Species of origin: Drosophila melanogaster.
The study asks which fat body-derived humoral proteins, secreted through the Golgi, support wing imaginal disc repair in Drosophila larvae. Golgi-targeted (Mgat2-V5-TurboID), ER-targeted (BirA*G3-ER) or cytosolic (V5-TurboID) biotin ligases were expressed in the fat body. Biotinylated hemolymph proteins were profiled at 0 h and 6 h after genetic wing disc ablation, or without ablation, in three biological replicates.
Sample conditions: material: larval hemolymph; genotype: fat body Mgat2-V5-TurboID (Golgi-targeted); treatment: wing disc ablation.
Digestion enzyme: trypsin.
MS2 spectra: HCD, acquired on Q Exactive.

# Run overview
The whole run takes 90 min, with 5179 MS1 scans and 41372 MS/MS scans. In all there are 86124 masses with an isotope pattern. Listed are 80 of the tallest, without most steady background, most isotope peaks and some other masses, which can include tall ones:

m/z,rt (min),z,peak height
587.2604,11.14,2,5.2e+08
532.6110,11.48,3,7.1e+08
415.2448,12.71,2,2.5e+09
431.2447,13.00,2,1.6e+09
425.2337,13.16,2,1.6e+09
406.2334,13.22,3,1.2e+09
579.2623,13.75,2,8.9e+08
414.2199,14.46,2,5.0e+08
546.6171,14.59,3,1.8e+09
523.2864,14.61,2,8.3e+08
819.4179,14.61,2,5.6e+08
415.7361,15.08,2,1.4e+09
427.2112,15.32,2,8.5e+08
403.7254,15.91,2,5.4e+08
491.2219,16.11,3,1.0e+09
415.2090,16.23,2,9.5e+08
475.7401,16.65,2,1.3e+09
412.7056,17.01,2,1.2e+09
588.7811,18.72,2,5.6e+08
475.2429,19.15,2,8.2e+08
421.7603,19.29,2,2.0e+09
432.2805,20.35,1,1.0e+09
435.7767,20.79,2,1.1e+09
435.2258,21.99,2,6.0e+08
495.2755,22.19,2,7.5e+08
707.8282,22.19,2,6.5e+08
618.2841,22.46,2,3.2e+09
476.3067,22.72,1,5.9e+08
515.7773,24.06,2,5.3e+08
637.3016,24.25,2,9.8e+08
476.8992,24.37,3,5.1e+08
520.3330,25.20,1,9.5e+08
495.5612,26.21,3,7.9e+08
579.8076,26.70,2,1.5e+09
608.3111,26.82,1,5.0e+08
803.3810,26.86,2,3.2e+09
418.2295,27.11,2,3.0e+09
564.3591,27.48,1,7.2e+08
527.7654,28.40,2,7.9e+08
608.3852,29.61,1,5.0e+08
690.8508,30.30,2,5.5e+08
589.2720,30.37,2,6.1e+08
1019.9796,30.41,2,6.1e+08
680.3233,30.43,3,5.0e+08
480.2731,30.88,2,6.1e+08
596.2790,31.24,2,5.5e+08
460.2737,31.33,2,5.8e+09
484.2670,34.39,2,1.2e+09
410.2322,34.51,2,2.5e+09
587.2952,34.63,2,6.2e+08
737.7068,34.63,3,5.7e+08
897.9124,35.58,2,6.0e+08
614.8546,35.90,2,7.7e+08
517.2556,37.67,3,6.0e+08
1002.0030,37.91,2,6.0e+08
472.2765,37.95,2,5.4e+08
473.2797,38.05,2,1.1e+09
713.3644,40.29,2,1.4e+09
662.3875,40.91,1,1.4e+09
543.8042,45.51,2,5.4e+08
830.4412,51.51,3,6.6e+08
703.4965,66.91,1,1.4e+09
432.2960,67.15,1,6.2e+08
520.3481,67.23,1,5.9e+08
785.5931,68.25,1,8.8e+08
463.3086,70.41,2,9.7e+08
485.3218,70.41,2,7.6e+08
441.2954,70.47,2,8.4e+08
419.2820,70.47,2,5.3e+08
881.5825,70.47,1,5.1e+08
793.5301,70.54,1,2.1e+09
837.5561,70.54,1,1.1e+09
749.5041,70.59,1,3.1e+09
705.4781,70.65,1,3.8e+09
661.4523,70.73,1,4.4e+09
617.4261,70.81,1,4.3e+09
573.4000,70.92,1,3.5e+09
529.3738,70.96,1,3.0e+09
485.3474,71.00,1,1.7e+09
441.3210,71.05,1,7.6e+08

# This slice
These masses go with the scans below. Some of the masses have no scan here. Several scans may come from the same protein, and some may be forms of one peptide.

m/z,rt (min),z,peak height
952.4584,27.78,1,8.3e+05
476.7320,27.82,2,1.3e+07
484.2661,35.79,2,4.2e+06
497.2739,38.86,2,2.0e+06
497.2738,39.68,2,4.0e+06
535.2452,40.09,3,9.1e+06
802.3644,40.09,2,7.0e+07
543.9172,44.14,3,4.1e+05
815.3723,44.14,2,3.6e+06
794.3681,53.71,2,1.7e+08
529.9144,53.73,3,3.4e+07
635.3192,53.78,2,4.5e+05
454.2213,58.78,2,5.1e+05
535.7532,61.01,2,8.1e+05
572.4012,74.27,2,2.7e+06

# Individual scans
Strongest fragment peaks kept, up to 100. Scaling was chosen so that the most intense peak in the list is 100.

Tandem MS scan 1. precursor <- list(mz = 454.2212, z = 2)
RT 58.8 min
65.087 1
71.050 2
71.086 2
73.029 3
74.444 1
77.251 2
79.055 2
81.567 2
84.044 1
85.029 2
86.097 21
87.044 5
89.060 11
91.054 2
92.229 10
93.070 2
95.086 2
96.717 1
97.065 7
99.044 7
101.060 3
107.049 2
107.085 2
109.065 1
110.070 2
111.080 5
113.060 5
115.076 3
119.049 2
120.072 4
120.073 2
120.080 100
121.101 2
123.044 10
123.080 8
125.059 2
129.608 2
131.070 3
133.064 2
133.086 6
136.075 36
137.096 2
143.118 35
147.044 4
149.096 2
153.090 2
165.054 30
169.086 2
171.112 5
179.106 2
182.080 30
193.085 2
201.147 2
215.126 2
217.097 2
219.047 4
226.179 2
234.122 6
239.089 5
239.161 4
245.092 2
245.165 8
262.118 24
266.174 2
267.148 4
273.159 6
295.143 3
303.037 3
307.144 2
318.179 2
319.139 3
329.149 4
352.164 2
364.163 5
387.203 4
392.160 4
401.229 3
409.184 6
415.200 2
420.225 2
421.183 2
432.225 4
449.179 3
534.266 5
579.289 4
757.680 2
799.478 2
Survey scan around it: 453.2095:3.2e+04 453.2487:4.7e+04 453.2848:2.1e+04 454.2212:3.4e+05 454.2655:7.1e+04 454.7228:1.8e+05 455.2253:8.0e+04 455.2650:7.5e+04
Proposed sequence: no confident match

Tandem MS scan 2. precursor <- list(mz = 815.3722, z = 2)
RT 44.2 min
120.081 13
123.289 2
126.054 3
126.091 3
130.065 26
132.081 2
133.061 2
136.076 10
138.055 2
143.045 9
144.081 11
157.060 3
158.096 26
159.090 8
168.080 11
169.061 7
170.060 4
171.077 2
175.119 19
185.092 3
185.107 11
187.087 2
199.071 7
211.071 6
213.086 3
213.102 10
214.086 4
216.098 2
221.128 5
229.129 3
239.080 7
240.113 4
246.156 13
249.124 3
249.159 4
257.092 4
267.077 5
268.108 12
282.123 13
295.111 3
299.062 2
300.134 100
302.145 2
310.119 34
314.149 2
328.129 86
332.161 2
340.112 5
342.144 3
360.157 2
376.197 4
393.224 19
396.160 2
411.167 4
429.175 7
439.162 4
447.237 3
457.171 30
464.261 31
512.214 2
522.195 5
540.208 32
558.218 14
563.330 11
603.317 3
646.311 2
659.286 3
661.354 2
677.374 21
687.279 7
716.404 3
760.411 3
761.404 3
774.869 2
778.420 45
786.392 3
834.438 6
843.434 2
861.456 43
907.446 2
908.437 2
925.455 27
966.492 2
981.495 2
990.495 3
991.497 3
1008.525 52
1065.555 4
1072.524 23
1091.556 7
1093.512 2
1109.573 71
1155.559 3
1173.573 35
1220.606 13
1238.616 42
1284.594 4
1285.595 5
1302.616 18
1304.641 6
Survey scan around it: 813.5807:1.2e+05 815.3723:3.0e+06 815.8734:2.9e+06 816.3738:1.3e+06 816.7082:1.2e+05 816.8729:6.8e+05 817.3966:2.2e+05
Proposed sequence: [+26.0157]-DWETFM[+15.9949]TNVAFAR (85%)
Protein: Larval serum protein 1 alpha chain (Lsp1alpha, P11995)
Assigned peaks:
120.081 → Imm-F
159.090 → Imm-W
175.119 → y1
216.098 → internal TN
221.128 → internal TF-CO
229.129 → y2-NH3
246.156 → y2
249.124 → internal TF
295.111 → internal FM[+15.9949]
300.134 → a2
310.119 → b2-H2O
328.129 → b2
376.197 → y3-NH3
393.224 → y3
396.160 → internal TFM[+15.9949]
429.175 → a3
439.162 → b3-H2O
447.237 → y4-NH3
457.171 → b3
464.261 → y4
540.208 → b4-H2O
558.218 → b4
563.330 → y5
677.374 → y6
687.279 → b5-H2O
760.411 → y7-H2O
778.420 → y7
861.456 → y8-CH4SO
907.446 → y8-H2O
908.437 → y8-NH3
925.455 → y8
1008.525 → y9-CH4SO
1072.524 → y9
1109.573 → y10-CH4SO
1155.559 → y10-H2O
1173.573 → y10
1238.616 → y11-CH4SO
1284.594 → y11-H2O
1285.595 → y11-NH3
1302.616 → y11

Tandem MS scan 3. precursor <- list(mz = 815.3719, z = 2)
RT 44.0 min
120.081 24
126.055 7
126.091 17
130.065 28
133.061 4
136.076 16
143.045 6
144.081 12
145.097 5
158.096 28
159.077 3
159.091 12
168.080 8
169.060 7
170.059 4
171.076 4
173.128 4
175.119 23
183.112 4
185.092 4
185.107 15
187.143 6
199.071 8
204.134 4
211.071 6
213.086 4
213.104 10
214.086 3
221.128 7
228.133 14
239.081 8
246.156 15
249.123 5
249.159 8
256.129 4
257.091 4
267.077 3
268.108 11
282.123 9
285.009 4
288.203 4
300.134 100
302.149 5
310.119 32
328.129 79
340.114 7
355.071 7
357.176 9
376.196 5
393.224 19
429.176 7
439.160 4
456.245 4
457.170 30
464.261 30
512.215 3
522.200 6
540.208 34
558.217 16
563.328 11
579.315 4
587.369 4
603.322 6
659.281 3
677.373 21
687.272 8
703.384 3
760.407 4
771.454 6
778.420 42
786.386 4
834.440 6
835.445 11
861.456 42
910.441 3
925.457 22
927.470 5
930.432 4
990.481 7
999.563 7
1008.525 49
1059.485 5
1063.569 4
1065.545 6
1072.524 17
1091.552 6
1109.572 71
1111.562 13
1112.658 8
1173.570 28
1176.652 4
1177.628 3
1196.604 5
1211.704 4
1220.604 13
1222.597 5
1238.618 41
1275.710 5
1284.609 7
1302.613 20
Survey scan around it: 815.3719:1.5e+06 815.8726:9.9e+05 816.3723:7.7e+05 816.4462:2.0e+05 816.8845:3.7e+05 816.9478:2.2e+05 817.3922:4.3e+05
Same precursor as scan 2 and at about the same time. Shared peaks include scan 2's y4, y5, y6, y7, y8, y9, y10 and y11.
Proposed sequence: [+26.0157]-DWETFM[+15.9949]TNVAFAR (80%)
Protein: Larval serum protein 1 alpha chain (Lsp1alpha, P11995), if the peptide is right
Assigned peaks:
120.081 → Imm-F
159.091 → Imm-W
175.119 → y1
221.128 → internal TF-CO
246.156 → y2
249.123 → internal TF
300.134 → a2
310.119 → b2-H2O
328.129 → b2
376.196 → y3-NH3
393.224 → y3
429.176 → a3
439.160 → b3-H2O
457.170 → b3
464.261 → y4
540.208 → b4-H2O
558.217 → b4
563.328 → y5
677.373 → y6
687.272 → b5-H2O
760.407 → y7-H2O
778.420 → y7
861.456 → y8-CH4SO
925.457 → y8
1008.525 → y9-CH4SO
1072.524 → y9
1109.572 → y10-CH4SO
1173.570 → y10
1238.618 → y11-CH4SO
1284.609 → y11-H2O
1302.613 → y11

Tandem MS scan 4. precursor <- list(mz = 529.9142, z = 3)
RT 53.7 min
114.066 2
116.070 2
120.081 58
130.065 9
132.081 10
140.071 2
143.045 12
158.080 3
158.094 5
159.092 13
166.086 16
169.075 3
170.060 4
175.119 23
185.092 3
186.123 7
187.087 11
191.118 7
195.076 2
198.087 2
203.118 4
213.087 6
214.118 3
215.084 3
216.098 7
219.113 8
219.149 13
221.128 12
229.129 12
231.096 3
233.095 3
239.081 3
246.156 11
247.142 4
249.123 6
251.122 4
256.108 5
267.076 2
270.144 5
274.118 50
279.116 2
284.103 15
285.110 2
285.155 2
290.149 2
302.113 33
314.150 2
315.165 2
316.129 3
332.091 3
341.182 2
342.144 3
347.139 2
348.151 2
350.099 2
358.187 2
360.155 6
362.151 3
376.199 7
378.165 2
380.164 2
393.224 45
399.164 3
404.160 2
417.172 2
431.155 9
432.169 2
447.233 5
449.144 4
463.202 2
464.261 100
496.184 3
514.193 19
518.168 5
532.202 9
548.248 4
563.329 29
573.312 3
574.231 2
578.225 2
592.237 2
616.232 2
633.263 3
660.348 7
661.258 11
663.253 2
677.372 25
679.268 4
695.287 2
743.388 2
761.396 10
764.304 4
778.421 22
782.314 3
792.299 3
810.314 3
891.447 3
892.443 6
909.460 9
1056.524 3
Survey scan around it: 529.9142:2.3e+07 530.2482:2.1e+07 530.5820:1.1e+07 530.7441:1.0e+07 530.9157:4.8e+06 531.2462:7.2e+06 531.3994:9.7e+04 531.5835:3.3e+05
Against scan 2, this peptide measures about 42.01 Da lighter. Recurring here: that scan's y1, y2, y3, y4, y5, y6 and y7.
Proposed sequence: DWETFMTNVAFAR (99%)
Protein: Larval serum protein 1 alpha chain (Lsp1alpha, P11995)
Assigned peaks:
120.081 → Imm-F
158.094 → y1-NH3
159.092 → Imm-W
175.119 → y1
186.123 → internal NV-CO
191.118 → internal AF-CO
198.087 → internal TN-H2O
213.087 → internal ET-H2O
214.118 → internal NV
215.084 → internal MT-H2O
216.098 → internal TN
219.113 → internal AF
221.128 → internal TF-CO
229.129 → y2-NH3
231.096 → internal ET
233.095 → internal MT
246.156 → y2
249.123 → internal TF
251.122 → internal FM-CO
274.118 → a2
279.116 → internal FM
284.103 → b2-H2O
285.155 → internal NVA
290.149 → internal AFA
302.113 → b2
315.165 → internal TNV
316.129 → internal WE
347.139 → internal MTN
360.155 → internal ETF-H2O
362.151 → internal TFM-H2O
376.199 → y3-NH3
378.165 → internal ETF
380.164 → internal TFM
393.224 → y3
431.155 → b3
447.233 → y4-NH3
464.261 → y4
514.193 → b4-H2O
532.202 → b4
563.329 → y5
660.348 → y6-NH3
661.258 → b5-H2O
677.372 → y6
679.268 → b5
761.396 → y7-NH3
778.421 → y7
782.314 → a6
792.299 → b6-H2O
810.314 → b6
891.447 → y8-H2O
909.460 → y8
1056.524 → y9

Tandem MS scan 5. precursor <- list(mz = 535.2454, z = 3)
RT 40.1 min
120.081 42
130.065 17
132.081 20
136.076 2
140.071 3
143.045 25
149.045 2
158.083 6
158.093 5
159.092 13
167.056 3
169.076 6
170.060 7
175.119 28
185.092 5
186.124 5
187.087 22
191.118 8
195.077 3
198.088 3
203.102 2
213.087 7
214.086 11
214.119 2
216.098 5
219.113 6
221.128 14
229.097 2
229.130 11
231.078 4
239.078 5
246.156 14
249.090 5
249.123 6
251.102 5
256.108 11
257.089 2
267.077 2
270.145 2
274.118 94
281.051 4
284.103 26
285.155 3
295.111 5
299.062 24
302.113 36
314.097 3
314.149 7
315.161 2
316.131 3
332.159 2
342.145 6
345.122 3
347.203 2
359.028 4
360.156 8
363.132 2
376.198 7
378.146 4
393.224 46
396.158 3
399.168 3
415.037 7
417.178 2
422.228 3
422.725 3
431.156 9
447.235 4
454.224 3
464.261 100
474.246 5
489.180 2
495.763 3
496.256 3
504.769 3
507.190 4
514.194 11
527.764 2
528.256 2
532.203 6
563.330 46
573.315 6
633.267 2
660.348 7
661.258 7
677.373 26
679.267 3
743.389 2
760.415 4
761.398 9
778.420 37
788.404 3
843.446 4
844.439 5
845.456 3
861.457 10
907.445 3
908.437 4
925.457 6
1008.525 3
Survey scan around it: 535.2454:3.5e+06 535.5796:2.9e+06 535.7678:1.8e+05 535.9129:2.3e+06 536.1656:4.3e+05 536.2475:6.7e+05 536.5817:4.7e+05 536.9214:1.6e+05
Relative to scan 4, this peptide measures about 15.99 Da heavier. Recurring here: scan 4's b5, y1, y2, y3, y4, y5, y6 and y7. Shifted by that mass: that scan's y8 to 925.457.
Proposed sequence: DWETFM[+15.9949]TNVAFAR (99%)
Protein: Larval serum protein 1 alpha chain (Lsp1alpha, P11995)
Assigned peaks:
120.081 → Imm-F
158.093 → y1-NH3
159.092 → Imm-W
175.119 → y1
186.124 → internal NV-CO
191.118 → internal AF-CO
198.088 → internal TN-H2O
214.119 → internal NV
216.098 → internal TN
219.113 → internal AF
221.128 → internal TF-CO
229.130 → y2-NH3
231.078 → internal M[+15.9949]T-H2O
246.156 → y2
249.090 → internal M[+15.9949]T
249.123 → internal TF
274.118 → a2
284.103 → b2-H2O
285.155 → internal NVA
295.111 → internal FM[+15.9949]
302.113 → b2
316.131 → internal WE
345.122 → internal M[+15.9949]TN-H2O
363.132 → internal M[+15.9949]TN
376.198 → y3-NH3
378.146 → internal TFM[+15.9949]-H2O
393.224 → y3
396.158 → internal TFM[+15.9949]
399.168 → internal WET-H2O
417.178 → internal WET
431.156 → b3
447.235 → y4-NH3
454.224 → y8-H2O++
464.261 → y4
514.194 → b4-H2O
527.764 → y9-H2O++
528.256 → y9-NH3++
532.203 → b4
563.330 → y5
660.348 → y6-NH3
661.258 → b5-H2O
677.373 → y6
679.267 → b5
760.415 → y7-H2O
761.398 → y7-NH3
778.420 → y7
861.457 → y8-CH4SO
907.445 → y8-H2O
908.437 → y8-NH3
925.457 → y8
1008.525 → y9-CH4SO

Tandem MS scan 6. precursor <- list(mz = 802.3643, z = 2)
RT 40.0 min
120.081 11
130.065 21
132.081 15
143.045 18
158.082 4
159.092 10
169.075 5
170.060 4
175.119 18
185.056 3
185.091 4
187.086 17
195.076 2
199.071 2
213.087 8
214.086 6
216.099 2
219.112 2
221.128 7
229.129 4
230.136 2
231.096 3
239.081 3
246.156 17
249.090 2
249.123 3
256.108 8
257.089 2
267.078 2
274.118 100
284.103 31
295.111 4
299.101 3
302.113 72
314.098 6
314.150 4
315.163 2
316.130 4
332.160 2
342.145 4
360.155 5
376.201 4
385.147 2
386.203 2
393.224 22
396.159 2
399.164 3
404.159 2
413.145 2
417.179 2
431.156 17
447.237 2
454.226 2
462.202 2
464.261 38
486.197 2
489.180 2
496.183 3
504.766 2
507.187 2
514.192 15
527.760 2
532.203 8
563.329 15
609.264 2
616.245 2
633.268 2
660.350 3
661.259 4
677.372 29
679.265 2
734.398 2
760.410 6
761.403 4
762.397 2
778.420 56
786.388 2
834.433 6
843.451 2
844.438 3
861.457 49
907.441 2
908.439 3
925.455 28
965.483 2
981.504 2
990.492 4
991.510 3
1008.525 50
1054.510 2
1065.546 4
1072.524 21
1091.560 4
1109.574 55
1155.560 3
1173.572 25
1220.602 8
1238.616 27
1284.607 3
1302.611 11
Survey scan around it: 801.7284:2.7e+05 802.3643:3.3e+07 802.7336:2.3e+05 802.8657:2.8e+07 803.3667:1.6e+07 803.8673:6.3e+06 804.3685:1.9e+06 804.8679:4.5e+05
The same neutral mass as scan 5, in a different charge state and at about the same time. The peaks in common include that scan's y1, y2, y3, y4, y5, y6, y7 and y8.
Proposed sequence: DWETFM[+15.9949]TNVAFAR (99%)
Protein: Larval serum protein 1 alpha chain (Lsp1alpha, P11995)
Assigned peaks:
120.081 → Imm-F
159.092 → Imm-W
175.119 → y1
213.087 → internal ET-H2O
216.099 → internal TN
219.112 → internal AF
221.128 → internal TF-CO
229.129 → y2-NH3
231.096 → internal ET
246.156 → y2
249.090 → internal M[+15.9949]T
249.123 → internal TF
274.118 → a2
284.103 → b2-H2O
295.111 → internal FM[+15.9949]
302.113 → b2
316.130 → internal WE
376.201 → y3-NH3
386.203 → internal TNVA
393.224 → y3
396.159 → internal TFM[+15.9949]
399.164 → internal WET-H2O
413.145 → b3-H2O
417.179 → internal WET
431.156 → b3
447.237 → y4-NH3
454.226 → y8-H2O++
462.202 → internal M[+15.9949]TNV
464.261 → y4
514.192 → b4-H2O
527.760 → y9-H2O++
532.203 → b4
563.329 → y5
660.350 → y6-NH3
661.259 → b5-H2O
677.372 → y6
679.265 → b5
760.410 → y7-H2O
778.420 → y7
861.457 → y8-CH4SO
907.441 → y8-H2O
925.455 → y8
1008.525 → y9-CH4SO
1054.510 → y9-H2O
1072.524 → y9
1109.574 → y10-CH4SO
1155.560 → y10-H2O
1173.572 → y10
1238.616 → y11-CH4SO
1284.607 → y11-H2O
1302.611 → y11

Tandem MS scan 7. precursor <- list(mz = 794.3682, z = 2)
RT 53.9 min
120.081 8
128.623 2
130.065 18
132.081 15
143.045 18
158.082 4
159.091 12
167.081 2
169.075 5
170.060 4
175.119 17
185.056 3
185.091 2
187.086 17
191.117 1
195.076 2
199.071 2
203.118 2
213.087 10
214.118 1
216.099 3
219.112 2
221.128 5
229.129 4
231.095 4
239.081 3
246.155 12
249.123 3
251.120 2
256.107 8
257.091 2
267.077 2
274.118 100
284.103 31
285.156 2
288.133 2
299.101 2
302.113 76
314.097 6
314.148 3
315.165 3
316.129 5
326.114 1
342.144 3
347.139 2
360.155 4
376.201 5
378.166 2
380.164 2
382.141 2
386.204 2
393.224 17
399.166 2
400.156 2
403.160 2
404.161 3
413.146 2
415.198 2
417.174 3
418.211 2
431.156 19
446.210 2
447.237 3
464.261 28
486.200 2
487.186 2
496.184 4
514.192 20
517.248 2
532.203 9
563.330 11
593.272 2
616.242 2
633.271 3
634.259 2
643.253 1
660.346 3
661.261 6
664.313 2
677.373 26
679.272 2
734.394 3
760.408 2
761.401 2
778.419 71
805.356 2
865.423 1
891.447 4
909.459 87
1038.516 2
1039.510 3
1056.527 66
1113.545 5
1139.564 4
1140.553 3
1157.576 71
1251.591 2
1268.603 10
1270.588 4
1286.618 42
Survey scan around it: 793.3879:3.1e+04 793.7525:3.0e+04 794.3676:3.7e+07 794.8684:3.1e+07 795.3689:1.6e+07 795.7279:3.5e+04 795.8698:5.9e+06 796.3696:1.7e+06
The same neutral mass as scan 4, at another charge and at about the same time. Recurring here: scan 4's y2, y3, y4, y5, y6, y7, y8 and y9.
Proposed sequence: DWETFMTNVAFAR (99%)
Protein: Larval serum protein 1 alpha chain (Lsp1alpha, P11995)
Assigned peaks:
120.081 → Imm-F
159.091 → Imm-W
175.119 → y1
191.117 → internal AF-CO
213.087 → internal ET-H2O
214.118 → internal NV
216.099 → internal TN
219.112 → internal AF
221.128 → internal TF-CO
229.129 → y2-NH3
231.095 → internal ET
246.155 → y2
249.123 → internal TF
274.118 → a2
284.103 → b2-H2O
285.156 → internal NVA
288.133 → internal WE-CO
302.113 → b2
315.165 → internal TNV
316.129 → internal WE
347.139 → internal MTN
360.155 → internal ETF-H2O
376.201 → y3-NH3
378.166 → internal ETF
380.164 → internal TFM
386.204 → internal TNVA
393.224 → y3
399.166 → internal WET-H2O
403.160 → a3
413.146 → b3-H2O
417.174 → internal WET
431.156 → b3
447.237 → y4-NH3
464.261 → y4
514.192 → b4-H2O
532.203 → b4
563.330 → y5
660.346 → y6-NH3
661.261 → b5-H2O
677.373 → y6
679.272 → b5
760.408 → y7-H2O
778.419 → y7
891.447 → y8-H2O
909.459 → y8
1038.516 → y9-H2O
1039.510 → y9-NH3
1056.527 → y9
1139.564 → y10-H2O
1140.553 → y10-NH3
1157.576 → y10
1268.603 → y11-H2O
1286.618 → y11

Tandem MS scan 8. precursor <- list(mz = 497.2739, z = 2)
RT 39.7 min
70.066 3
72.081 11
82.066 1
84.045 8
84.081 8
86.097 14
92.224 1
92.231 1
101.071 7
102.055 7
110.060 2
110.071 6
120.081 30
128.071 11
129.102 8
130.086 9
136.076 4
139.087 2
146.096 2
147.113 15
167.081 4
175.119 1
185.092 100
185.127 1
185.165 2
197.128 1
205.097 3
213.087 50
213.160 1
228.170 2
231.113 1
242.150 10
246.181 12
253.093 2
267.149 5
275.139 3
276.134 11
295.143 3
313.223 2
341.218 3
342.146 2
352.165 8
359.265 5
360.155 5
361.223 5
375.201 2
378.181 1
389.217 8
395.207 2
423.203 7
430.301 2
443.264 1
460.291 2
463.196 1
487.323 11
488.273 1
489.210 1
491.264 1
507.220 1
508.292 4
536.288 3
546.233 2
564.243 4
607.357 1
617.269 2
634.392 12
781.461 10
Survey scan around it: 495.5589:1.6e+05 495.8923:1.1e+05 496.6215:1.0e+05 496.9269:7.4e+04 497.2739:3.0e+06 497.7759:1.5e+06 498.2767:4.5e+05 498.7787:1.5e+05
Proposed sequence: [+26.0157]-GEFFGALVK (80%)
Protein: Larval serum protein 1 alpha chain (Lsp1alpha, P11995) (or a close relative), if the peptide is right
Assigned peaks:
72.081 → Imm-V
84.045 → b1
84.081 → Imm-K-NH3
86.097 → Imm-L/I
102.055 → Imm-E
120.081 → Imm-F
129.102 → y1-H2O
130.086 → y1-NH3
147.113 → y1
185.092 → a2
185.127 → internal AL
185.165 → internal LV-CO
205.097 → internal FG
213.087 → b2
213.160 → internal LV
228.170 → y2-H2O
242.150 → internal GAL
246.181 → y2
267.149 → internal FF-CO
276.134 → internal FGA
295.143 → internal FF
341.218 → internal GALV
342.146 → b3-H2O
352.165 → internal FFG
359.265 → y3
360.155 → b3
389.217 → internal FGAL
423.203 → internal FFGA
430.301 → y4
487.323 → y5
488.273 → precursor-H2O++
489.210 → b4-H2O
507.220 → b4
546.233 → b5-H2O
564.243 → b5
617.269 → b6-H2O
634.392 → y6
781.461 → y7

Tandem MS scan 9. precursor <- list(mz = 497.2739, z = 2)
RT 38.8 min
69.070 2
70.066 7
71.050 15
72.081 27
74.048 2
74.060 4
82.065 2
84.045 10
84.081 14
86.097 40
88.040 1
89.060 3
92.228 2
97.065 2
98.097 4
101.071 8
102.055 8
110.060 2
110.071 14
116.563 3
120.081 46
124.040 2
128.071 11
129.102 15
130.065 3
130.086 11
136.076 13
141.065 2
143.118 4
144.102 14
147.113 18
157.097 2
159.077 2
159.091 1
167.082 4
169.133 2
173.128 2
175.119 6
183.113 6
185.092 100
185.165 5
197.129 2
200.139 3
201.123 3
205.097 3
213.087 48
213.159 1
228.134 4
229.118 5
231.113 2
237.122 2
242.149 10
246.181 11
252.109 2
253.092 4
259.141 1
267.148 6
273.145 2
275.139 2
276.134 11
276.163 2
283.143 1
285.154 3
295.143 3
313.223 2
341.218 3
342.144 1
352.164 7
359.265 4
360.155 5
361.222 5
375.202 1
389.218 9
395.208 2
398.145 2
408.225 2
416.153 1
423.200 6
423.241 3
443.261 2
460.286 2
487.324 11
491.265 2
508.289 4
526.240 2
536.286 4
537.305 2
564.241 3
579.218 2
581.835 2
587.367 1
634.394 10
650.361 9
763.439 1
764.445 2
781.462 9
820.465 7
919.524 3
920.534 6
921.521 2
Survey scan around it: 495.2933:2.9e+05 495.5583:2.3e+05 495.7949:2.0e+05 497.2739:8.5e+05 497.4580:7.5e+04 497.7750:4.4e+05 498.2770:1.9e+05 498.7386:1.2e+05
Proposed sequence: [+26.0157]-GEFFGALVK (85%)
Protein: Larval serum protein 1 alpha chain (Lsp1alpha, P11995) (or a close relative)
Assigned peaks:
72.081 → Imm-V
84.045 → b1
84.081 → Imm-K-NH3
86.097 → Imm-L/I
102.055 → Imm-E
120.081 → Imm-F
129.102 → y1-H2O
130.086 → y1-NH3
147.113 → y1
185.092 → a2
185.165 → internal LV-CO
205.097 → internal FG
213.087 → b2
213.159 → internal LV
242.149 → internal GAL
246.181 → y2
267.148 → internal FF-CO
276.134 → internal FGA
295.143 → internal FF
341.218 → internal GALV
342.144 → b3-H2O
352.164 → internal FFG
359.265 → y3
360.155 → b3
389.218 → internal FGAL
423.200 → internal FFGA
487.324 → y5
564.241 → b5
634.394 → y6
781.462 → y7

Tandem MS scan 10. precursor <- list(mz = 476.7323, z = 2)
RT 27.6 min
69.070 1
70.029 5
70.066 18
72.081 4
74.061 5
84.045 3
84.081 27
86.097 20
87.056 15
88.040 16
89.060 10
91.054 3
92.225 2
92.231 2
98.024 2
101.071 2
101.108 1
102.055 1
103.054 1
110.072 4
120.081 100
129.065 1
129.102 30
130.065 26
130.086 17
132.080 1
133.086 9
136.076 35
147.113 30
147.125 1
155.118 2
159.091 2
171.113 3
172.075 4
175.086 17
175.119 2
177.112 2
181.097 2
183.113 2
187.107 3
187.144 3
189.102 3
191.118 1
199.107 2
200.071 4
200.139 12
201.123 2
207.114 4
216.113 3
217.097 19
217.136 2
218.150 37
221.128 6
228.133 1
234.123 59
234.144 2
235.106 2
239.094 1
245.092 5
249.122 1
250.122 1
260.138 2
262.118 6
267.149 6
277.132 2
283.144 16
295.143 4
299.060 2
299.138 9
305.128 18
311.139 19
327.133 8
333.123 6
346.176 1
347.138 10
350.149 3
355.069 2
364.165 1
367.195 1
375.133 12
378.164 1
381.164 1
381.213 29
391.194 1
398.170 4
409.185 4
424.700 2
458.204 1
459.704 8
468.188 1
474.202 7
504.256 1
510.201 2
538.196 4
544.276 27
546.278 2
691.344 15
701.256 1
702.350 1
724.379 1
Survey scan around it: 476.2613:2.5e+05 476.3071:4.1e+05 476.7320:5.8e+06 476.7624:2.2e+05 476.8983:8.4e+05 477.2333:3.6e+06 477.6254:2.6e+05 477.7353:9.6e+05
Proposed sequence: NFFYYAK (95%)
Protein: Larval serum protein 1 alpha chain (Lsp1alpha, P11995) (or a close relative)
Assigned peaks:
84.081 → Imm-K-NH3
87.056 → a1
101.108 → Imm-K
120.081 → Imm-F
129.102 → y1-H2O
130.086 → y1-NH3
136.076 → Imm-Y
147.113 → y1
200.139 → y2-H2O
201.123 → y2-NH3
207.114 → internal YA-CO
218.150 → y2
234.123 → a2
235.106 → internal YA
245.092 → b2-NH3
262.118 → b2
267.149 → internal FF-CO
283.144 → internal FY-CO
295.143 → internal FF
299.138 → internal YY-CO
311.139 → internal FY
327.133 → internal YY
346.176 → y5++
381.213 → y3
398.170 → internal YYA
409.185 → b3
458.204 → internal FFY
474.202 → internal FYY
544.276 → y4
691.344 → y5

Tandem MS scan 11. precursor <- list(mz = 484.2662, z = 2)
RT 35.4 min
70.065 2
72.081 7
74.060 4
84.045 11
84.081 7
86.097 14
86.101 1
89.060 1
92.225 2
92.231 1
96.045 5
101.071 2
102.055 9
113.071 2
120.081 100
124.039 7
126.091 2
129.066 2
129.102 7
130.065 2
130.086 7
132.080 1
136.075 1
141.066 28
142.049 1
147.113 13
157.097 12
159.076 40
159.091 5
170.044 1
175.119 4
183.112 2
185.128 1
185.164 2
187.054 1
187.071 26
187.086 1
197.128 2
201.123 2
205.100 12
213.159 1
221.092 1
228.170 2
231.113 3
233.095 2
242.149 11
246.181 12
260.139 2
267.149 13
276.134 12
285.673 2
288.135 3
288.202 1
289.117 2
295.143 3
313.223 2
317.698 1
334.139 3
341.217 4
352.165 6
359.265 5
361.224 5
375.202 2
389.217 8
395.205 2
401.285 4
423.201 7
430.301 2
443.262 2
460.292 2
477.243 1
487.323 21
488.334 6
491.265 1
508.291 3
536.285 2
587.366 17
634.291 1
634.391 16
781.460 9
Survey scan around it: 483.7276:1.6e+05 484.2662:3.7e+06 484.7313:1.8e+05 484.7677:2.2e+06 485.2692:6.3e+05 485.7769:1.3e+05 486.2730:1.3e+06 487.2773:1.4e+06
Compared with scan 9, this peptide measures about 26.02 Da lighter. The peaks in common include that scan's y1, y2, y3, y5, y6 and y7. Shifted by that mass: scan 9's b2 to 187.071, b3 to 334.139.
Proposed sequence: GEFFGALVK (99%)
Protein: Larval serum protein 1 alpha chain (Lsp1alpha, P11995) (or a close relative)
Assigned peaks:
72.081 → Imm-V
84.045 → Imm-E-H2O
84.081 → Imm-K-NH3
86.097 → Imm-L/I
101.071 → internal GA-CO
102.055 → Imm-E
120.081 → Imm-F
129.066 → internal GA
129.102 → y1-H2O
130.086 → y1-NH3
147.113 → y1
159.076 → a2
185.128 → internal AL
185.164 → internal LV-CO
187.071 → b2
213.159 → internal LV
228.170 → y2-H2O
242.149 → internal GAL
246.181 → y2
267.149 → internal FF-CO
276.134 → internal FGA
295.143 → internal FF
317.698 → y6++
334.139 → b3
341.217 → internal GALV
352.165 → internal FFG
359.265 → y3
389.217 → internal FGAL
423.201 → internal FFGA
430.301 → y4
487.323 → y5
634.391 → y6
781.460 → y7

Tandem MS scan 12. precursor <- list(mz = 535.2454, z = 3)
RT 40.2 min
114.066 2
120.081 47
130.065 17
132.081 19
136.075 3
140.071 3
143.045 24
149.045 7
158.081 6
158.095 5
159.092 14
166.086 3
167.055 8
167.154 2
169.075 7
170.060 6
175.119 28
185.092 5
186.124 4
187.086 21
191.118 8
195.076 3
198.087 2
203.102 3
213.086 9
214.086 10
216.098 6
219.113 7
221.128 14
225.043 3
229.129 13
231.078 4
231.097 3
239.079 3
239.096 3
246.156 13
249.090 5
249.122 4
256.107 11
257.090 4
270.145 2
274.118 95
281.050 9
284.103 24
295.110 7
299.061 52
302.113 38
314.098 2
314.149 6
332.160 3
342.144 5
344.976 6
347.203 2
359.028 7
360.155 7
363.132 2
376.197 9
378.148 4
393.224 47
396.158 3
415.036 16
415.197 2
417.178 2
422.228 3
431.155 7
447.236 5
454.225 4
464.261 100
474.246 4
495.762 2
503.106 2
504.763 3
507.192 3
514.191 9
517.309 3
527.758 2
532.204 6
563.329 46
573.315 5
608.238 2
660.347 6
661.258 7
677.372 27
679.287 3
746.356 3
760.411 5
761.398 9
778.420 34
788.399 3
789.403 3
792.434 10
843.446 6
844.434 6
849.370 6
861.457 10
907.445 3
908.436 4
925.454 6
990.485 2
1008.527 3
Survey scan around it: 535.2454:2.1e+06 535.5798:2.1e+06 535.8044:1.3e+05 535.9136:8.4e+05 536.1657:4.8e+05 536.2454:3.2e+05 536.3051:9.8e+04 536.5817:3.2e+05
Same precursor as scan 5 and at about the same time. Shared peaks include that scan's y1, y2, y3, y4, y5, y6, y7 and y8.
Proposed sequence: DWETFM[+15.9949]TNVAFAR (99%)
Protein: Larval serum protein 1 alpha chain (Lsp1alpha, P11995)
Assigned peaks:
120.081 → Imm-F
158.095 → y1-NH3
159.092 → Imm-W
175.119 → y1
191.118 → internal AF-CO
198.087 → internal TN-H2O
203.102 → internal ET-CO
213.086 → internal ET-H2O
216.098 → internal TN
219.113 → internal AF
221.128 → internal TF-CO
229.129 → y2-NH3
231.078 → internal M[+15.9949]T-H2O
231.097 → internal ET
246.156 → y2
249.090 → internal M[+15.9949]T
249.122 → internal TF
274.118 → a2
284.103 → b2-H2O
295.110 → internal FM[+15.9949]
302.113 → b2
363.132 → internal M[+15.9949]TN
376.197 → y3-NH3
378.148 → internal TFM[+15.9949]-H2O
393.224 → y3
396.158 → internal TFM[+15.9949]
417.178 → internal WET
431.155 → b3
447.236 → y4-NH3
454.225 → y8-H2O++
464.261 → y4
514.191 → b4-H2O
527.758 → y9-H2O++
532.204 → b4
563.329 → y5
660.347 → y6-NH3
661.258 → b5-H2O
677.372 → y6
760.411 → y7-H2O
761.398 → y7-NH3
778.420 → y7
861.457 → y8-CH4SO
907.445 → y8-H2O
908.436 → y8-NH3
925.454 → y8
1008.527 → y9-CH4SO

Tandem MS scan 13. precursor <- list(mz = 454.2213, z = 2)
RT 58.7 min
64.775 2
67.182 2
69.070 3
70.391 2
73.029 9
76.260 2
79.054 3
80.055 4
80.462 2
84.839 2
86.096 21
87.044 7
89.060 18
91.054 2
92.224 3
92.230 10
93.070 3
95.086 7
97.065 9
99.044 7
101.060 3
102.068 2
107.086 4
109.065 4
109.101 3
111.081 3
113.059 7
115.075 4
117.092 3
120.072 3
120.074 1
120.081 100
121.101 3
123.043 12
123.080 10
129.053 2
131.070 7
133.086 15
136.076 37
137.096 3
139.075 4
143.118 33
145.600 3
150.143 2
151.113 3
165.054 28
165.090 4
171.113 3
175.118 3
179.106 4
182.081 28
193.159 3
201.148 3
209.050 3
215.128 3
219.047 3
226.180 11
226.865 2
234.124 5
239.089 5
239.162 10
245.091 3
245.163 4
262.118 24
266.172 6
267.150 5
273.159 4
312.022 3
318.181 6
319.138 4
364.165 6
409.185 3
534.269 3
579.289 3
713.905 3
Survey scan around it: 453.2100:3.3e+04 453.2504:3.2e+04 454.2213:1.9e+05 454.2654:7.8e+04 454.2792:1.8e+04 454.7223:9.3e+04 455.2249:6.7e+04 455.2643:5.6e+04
Proposed sequence: unidentified

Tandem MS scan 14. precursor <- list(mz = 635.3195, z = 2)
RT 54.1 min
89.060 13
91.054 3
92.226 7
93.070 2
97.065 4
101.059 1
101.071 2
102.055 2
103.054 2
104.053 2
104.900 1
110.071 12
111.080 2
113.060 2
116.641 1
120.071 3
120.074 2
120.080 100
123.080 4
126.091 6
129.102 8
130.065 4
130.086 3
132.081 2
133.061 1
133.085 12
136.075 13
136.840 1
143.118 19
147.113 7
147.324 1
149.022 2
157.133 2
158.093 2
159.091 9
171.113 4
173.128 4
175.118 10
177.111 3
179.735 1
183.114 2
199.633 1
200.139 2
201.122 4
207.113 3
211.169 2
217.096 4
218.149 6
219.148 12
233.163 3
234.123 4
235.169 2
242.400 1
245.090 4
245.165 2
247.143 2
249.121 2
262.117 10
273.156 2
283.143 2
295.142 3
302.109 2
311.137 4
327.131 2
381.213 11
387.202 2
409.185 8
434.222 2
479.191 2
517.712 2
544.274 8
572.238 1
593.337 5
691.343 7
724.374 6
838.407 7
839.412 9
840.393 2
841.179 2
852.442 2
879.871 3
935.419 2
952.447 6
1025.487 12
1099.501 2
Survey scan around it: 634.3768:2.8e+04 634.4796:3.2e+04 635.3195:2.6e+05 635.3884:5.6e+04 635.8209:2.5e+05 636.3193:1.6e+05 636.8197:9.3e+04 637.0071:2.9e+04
Compared with scan 10, this peptide measures about 317.17 Da heavier. Recurring here: that scan's y1, y2, y3, y4 and y5.
Proposed sequence: GLFNFFYYAK (99%)
Protein: Larval serum protein 1 alpha chain (Lsp1alpha, P11995) (or a close relative)
Assigned peaks:
120.080 → Imm-F
129.102 → y1-H2O
130.086 → y1-NH3
136.075 → Imm-Y
143.118 → a2
147.113 → y1
171.113 → b2
200.139 → y2-H2O
201.122 → y2-NH3
218.149 → y2
234.123 → internal FN-CO
262.117 → internal FN
283.143 → internal FY-CO
295.142 → internal FF
311.137 → internal FY
327.131 → internal YY
381.213 → y3
409.185 → internal FNF
544.274 → y4
691.343 → y5
838.407 → y6
935.419 → y7-NH3
952.447 → y7

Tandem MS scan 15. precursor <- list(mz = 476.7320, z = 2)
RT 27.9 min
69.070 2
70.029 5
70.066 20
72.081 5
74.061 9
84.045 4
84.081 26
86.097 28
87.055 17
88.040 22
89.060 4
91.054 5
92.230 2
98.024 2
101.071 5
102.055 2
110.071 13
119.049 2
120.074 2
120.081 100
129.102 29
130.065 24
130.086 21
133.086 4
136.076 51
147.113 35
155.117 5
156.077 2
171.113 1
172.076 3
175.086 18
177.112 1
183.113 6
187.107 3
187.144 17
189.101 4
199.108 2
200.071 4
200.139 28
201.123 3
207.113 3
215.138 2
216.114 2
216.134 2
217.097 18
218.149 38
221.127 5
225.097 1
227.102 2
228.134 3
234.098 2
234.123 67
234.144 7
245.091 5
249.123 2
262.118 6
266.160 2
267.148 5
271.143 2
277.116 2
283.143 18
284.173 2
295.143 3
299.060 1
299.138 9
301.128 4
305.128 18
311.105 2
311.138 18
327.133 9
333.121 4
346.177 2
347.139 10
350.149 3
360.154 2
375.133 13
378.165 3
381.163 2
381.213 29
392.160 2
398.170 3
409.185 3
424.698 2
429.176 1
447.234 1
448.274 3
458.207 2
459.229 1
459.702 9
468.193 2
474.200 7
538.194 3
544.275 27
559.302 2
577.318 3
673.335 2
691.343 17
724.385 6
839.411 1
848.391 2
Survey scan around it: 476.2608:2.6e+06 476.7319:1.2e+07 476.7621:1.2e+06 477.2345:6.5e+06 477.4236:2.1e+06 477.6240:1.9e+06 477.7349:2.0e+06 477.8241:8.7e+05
Same precursor as scan 10 and at about the same time. Shared peaks include that scan's b2, b3, y1, y2, y3, y4, y5 and y5++.
Proposed sequence: NFFYYAK (98%)
Protein: Larval serum protein 1 alpha chain (Lsp1alpha, P11995) (or a close relative)
Assigned peaks:
84.081 → Imm-K-NH3
87.055 → a1
120.081 → Imm-F
129.102 → y1-H2O
130.086 → y1-NH3
136.076 → Imm-Y
147.113 → y1
200.139 → y2-H2O
201.123 → y2-NH3
218.149 → y2
234.123 → a2
245.091 → b2-NH3
262.118 → b2
267.148 → internal FF-CO
283.143 → internal FY-CO
295.143 → internal FF
299.138 → internal YY-CO
311.138 → internal FY
327.133 → internal YY
346.177 → y5++
381.213 → y3
392.160 → b3-NH3
398.170 → internal YYA
409.185 → b3
458.207 → internal FFY
474.200 → internal FYY
544.275 → y4
691.343 → y5

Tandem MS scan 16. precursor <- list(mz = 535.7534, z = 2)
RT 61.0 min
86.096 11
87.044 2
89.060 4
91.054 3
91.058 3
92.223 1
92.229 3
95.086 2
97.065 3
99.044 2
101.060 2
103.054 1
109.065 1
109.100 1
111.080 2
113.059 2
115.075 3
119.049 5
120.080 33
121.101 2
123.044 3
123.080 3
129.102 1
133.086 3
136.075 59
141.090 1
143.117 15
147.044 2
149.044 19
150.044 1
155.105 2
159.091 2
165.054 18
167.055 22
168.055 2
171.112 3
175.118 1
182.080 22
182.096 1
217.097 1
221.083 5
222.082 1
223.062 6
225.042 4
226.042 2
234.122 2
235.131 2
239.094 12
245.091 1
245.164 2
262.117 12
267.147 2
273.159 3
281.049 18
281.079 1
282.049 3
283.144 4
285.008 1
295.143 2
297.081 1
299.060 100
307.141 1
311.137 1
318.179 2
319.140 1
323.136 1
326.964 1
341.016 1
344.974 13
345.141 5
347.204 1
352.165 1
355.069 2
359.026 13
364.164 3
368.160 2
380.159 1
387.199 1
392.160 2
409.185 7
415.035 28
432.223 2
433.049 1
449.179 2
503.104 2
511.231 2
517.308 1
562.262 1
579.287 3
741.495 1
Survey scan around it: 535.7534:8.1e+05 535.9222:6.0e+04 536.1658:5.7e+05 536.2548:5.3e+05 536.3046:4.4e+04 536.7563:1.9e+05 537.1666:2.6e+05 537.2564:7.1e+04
Relative to scan 14, this peptide measures about 199.13 Da lighter. Shared peaks include scan 14's b2. Moved by the same mass: that scan's y3 to 182.080 (y1 here), y4 to 345.141 (y2 here).
Proposed sequence: GLFNFFYY (80%)
Protein: Larval serum protein 1 alpha chain (Lsp1alpha, P11995) (or a close relative), if the peptide is right
Assigned peaks:
86.096 → Imm-L/I
120.080 → Imm-F
136.075 → Imm-Y
143.117 → a2
171.112 → b2
182.080 → y1
318.179 → b3
345.141 → y2
409.185 → internal FNF
432.223 → b4
562.262 → b5-NH3
579.287 → b5

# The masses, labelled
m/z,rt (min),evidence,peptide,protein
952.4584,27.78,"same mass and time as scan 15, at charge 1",NFFYYAK,Lsp1alpha (or a close relative)
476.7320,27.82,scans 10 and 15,NFFYYAK,Lsp1alpha (or a close relative)
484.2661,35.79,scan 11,GEFFGALVK,Lsp1alpha (or a close relative)
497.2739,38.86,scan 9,[+26.0157]-GEFFGALVK,Lsp1alpha (or a close relative)
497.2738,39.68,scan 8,[+26.0157]-GEFFGALVK (uncertain),"Lsp1alpha (or a close relative), if the peptide is right"
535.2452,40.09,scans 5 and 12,DWETFM[+15.9949]TNVAFAR,Lsp1alpha
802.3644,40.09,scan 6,DWETFM[+15.9949]TNVAFAR,Lsp1alpha
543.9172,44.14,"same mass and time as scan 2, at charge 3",[+26.0157]-DWETFM[+15.9949]TNVAFAR,Lsp1alpha
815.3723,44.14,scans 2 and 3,[+26.0157]-DWETFM[+15.9949]TNVAFAR,Lsp1alpha
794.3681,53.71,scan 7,DWETFMTNVAFAR,Lsp1alpha
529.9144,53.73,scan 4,DWETFMTNVAFAR,Lsp1alpha
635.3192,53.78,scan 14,GLFNFFYYAK,Lsp1alpha (or a close relative)
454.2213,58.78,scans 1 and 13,no label,-
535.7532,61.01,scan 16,GLFNFFYY (uncertain),"Lsp1alpha (or a close relative), if the peptide is right"
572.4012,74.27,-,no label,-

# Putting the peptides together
- Scans 2, 4, 5, 6, 7, 9, 10, 11, 12, 14 and 15: 4 peptides of Larval serum protein 1 alpha chain (Lsp1alpha, P11995). These scans cover residues 92-100 and 108-130 of its 816 residues. 3 of the peptides could also come from a close relative. Scans 3, 8 and 16 may belong here too.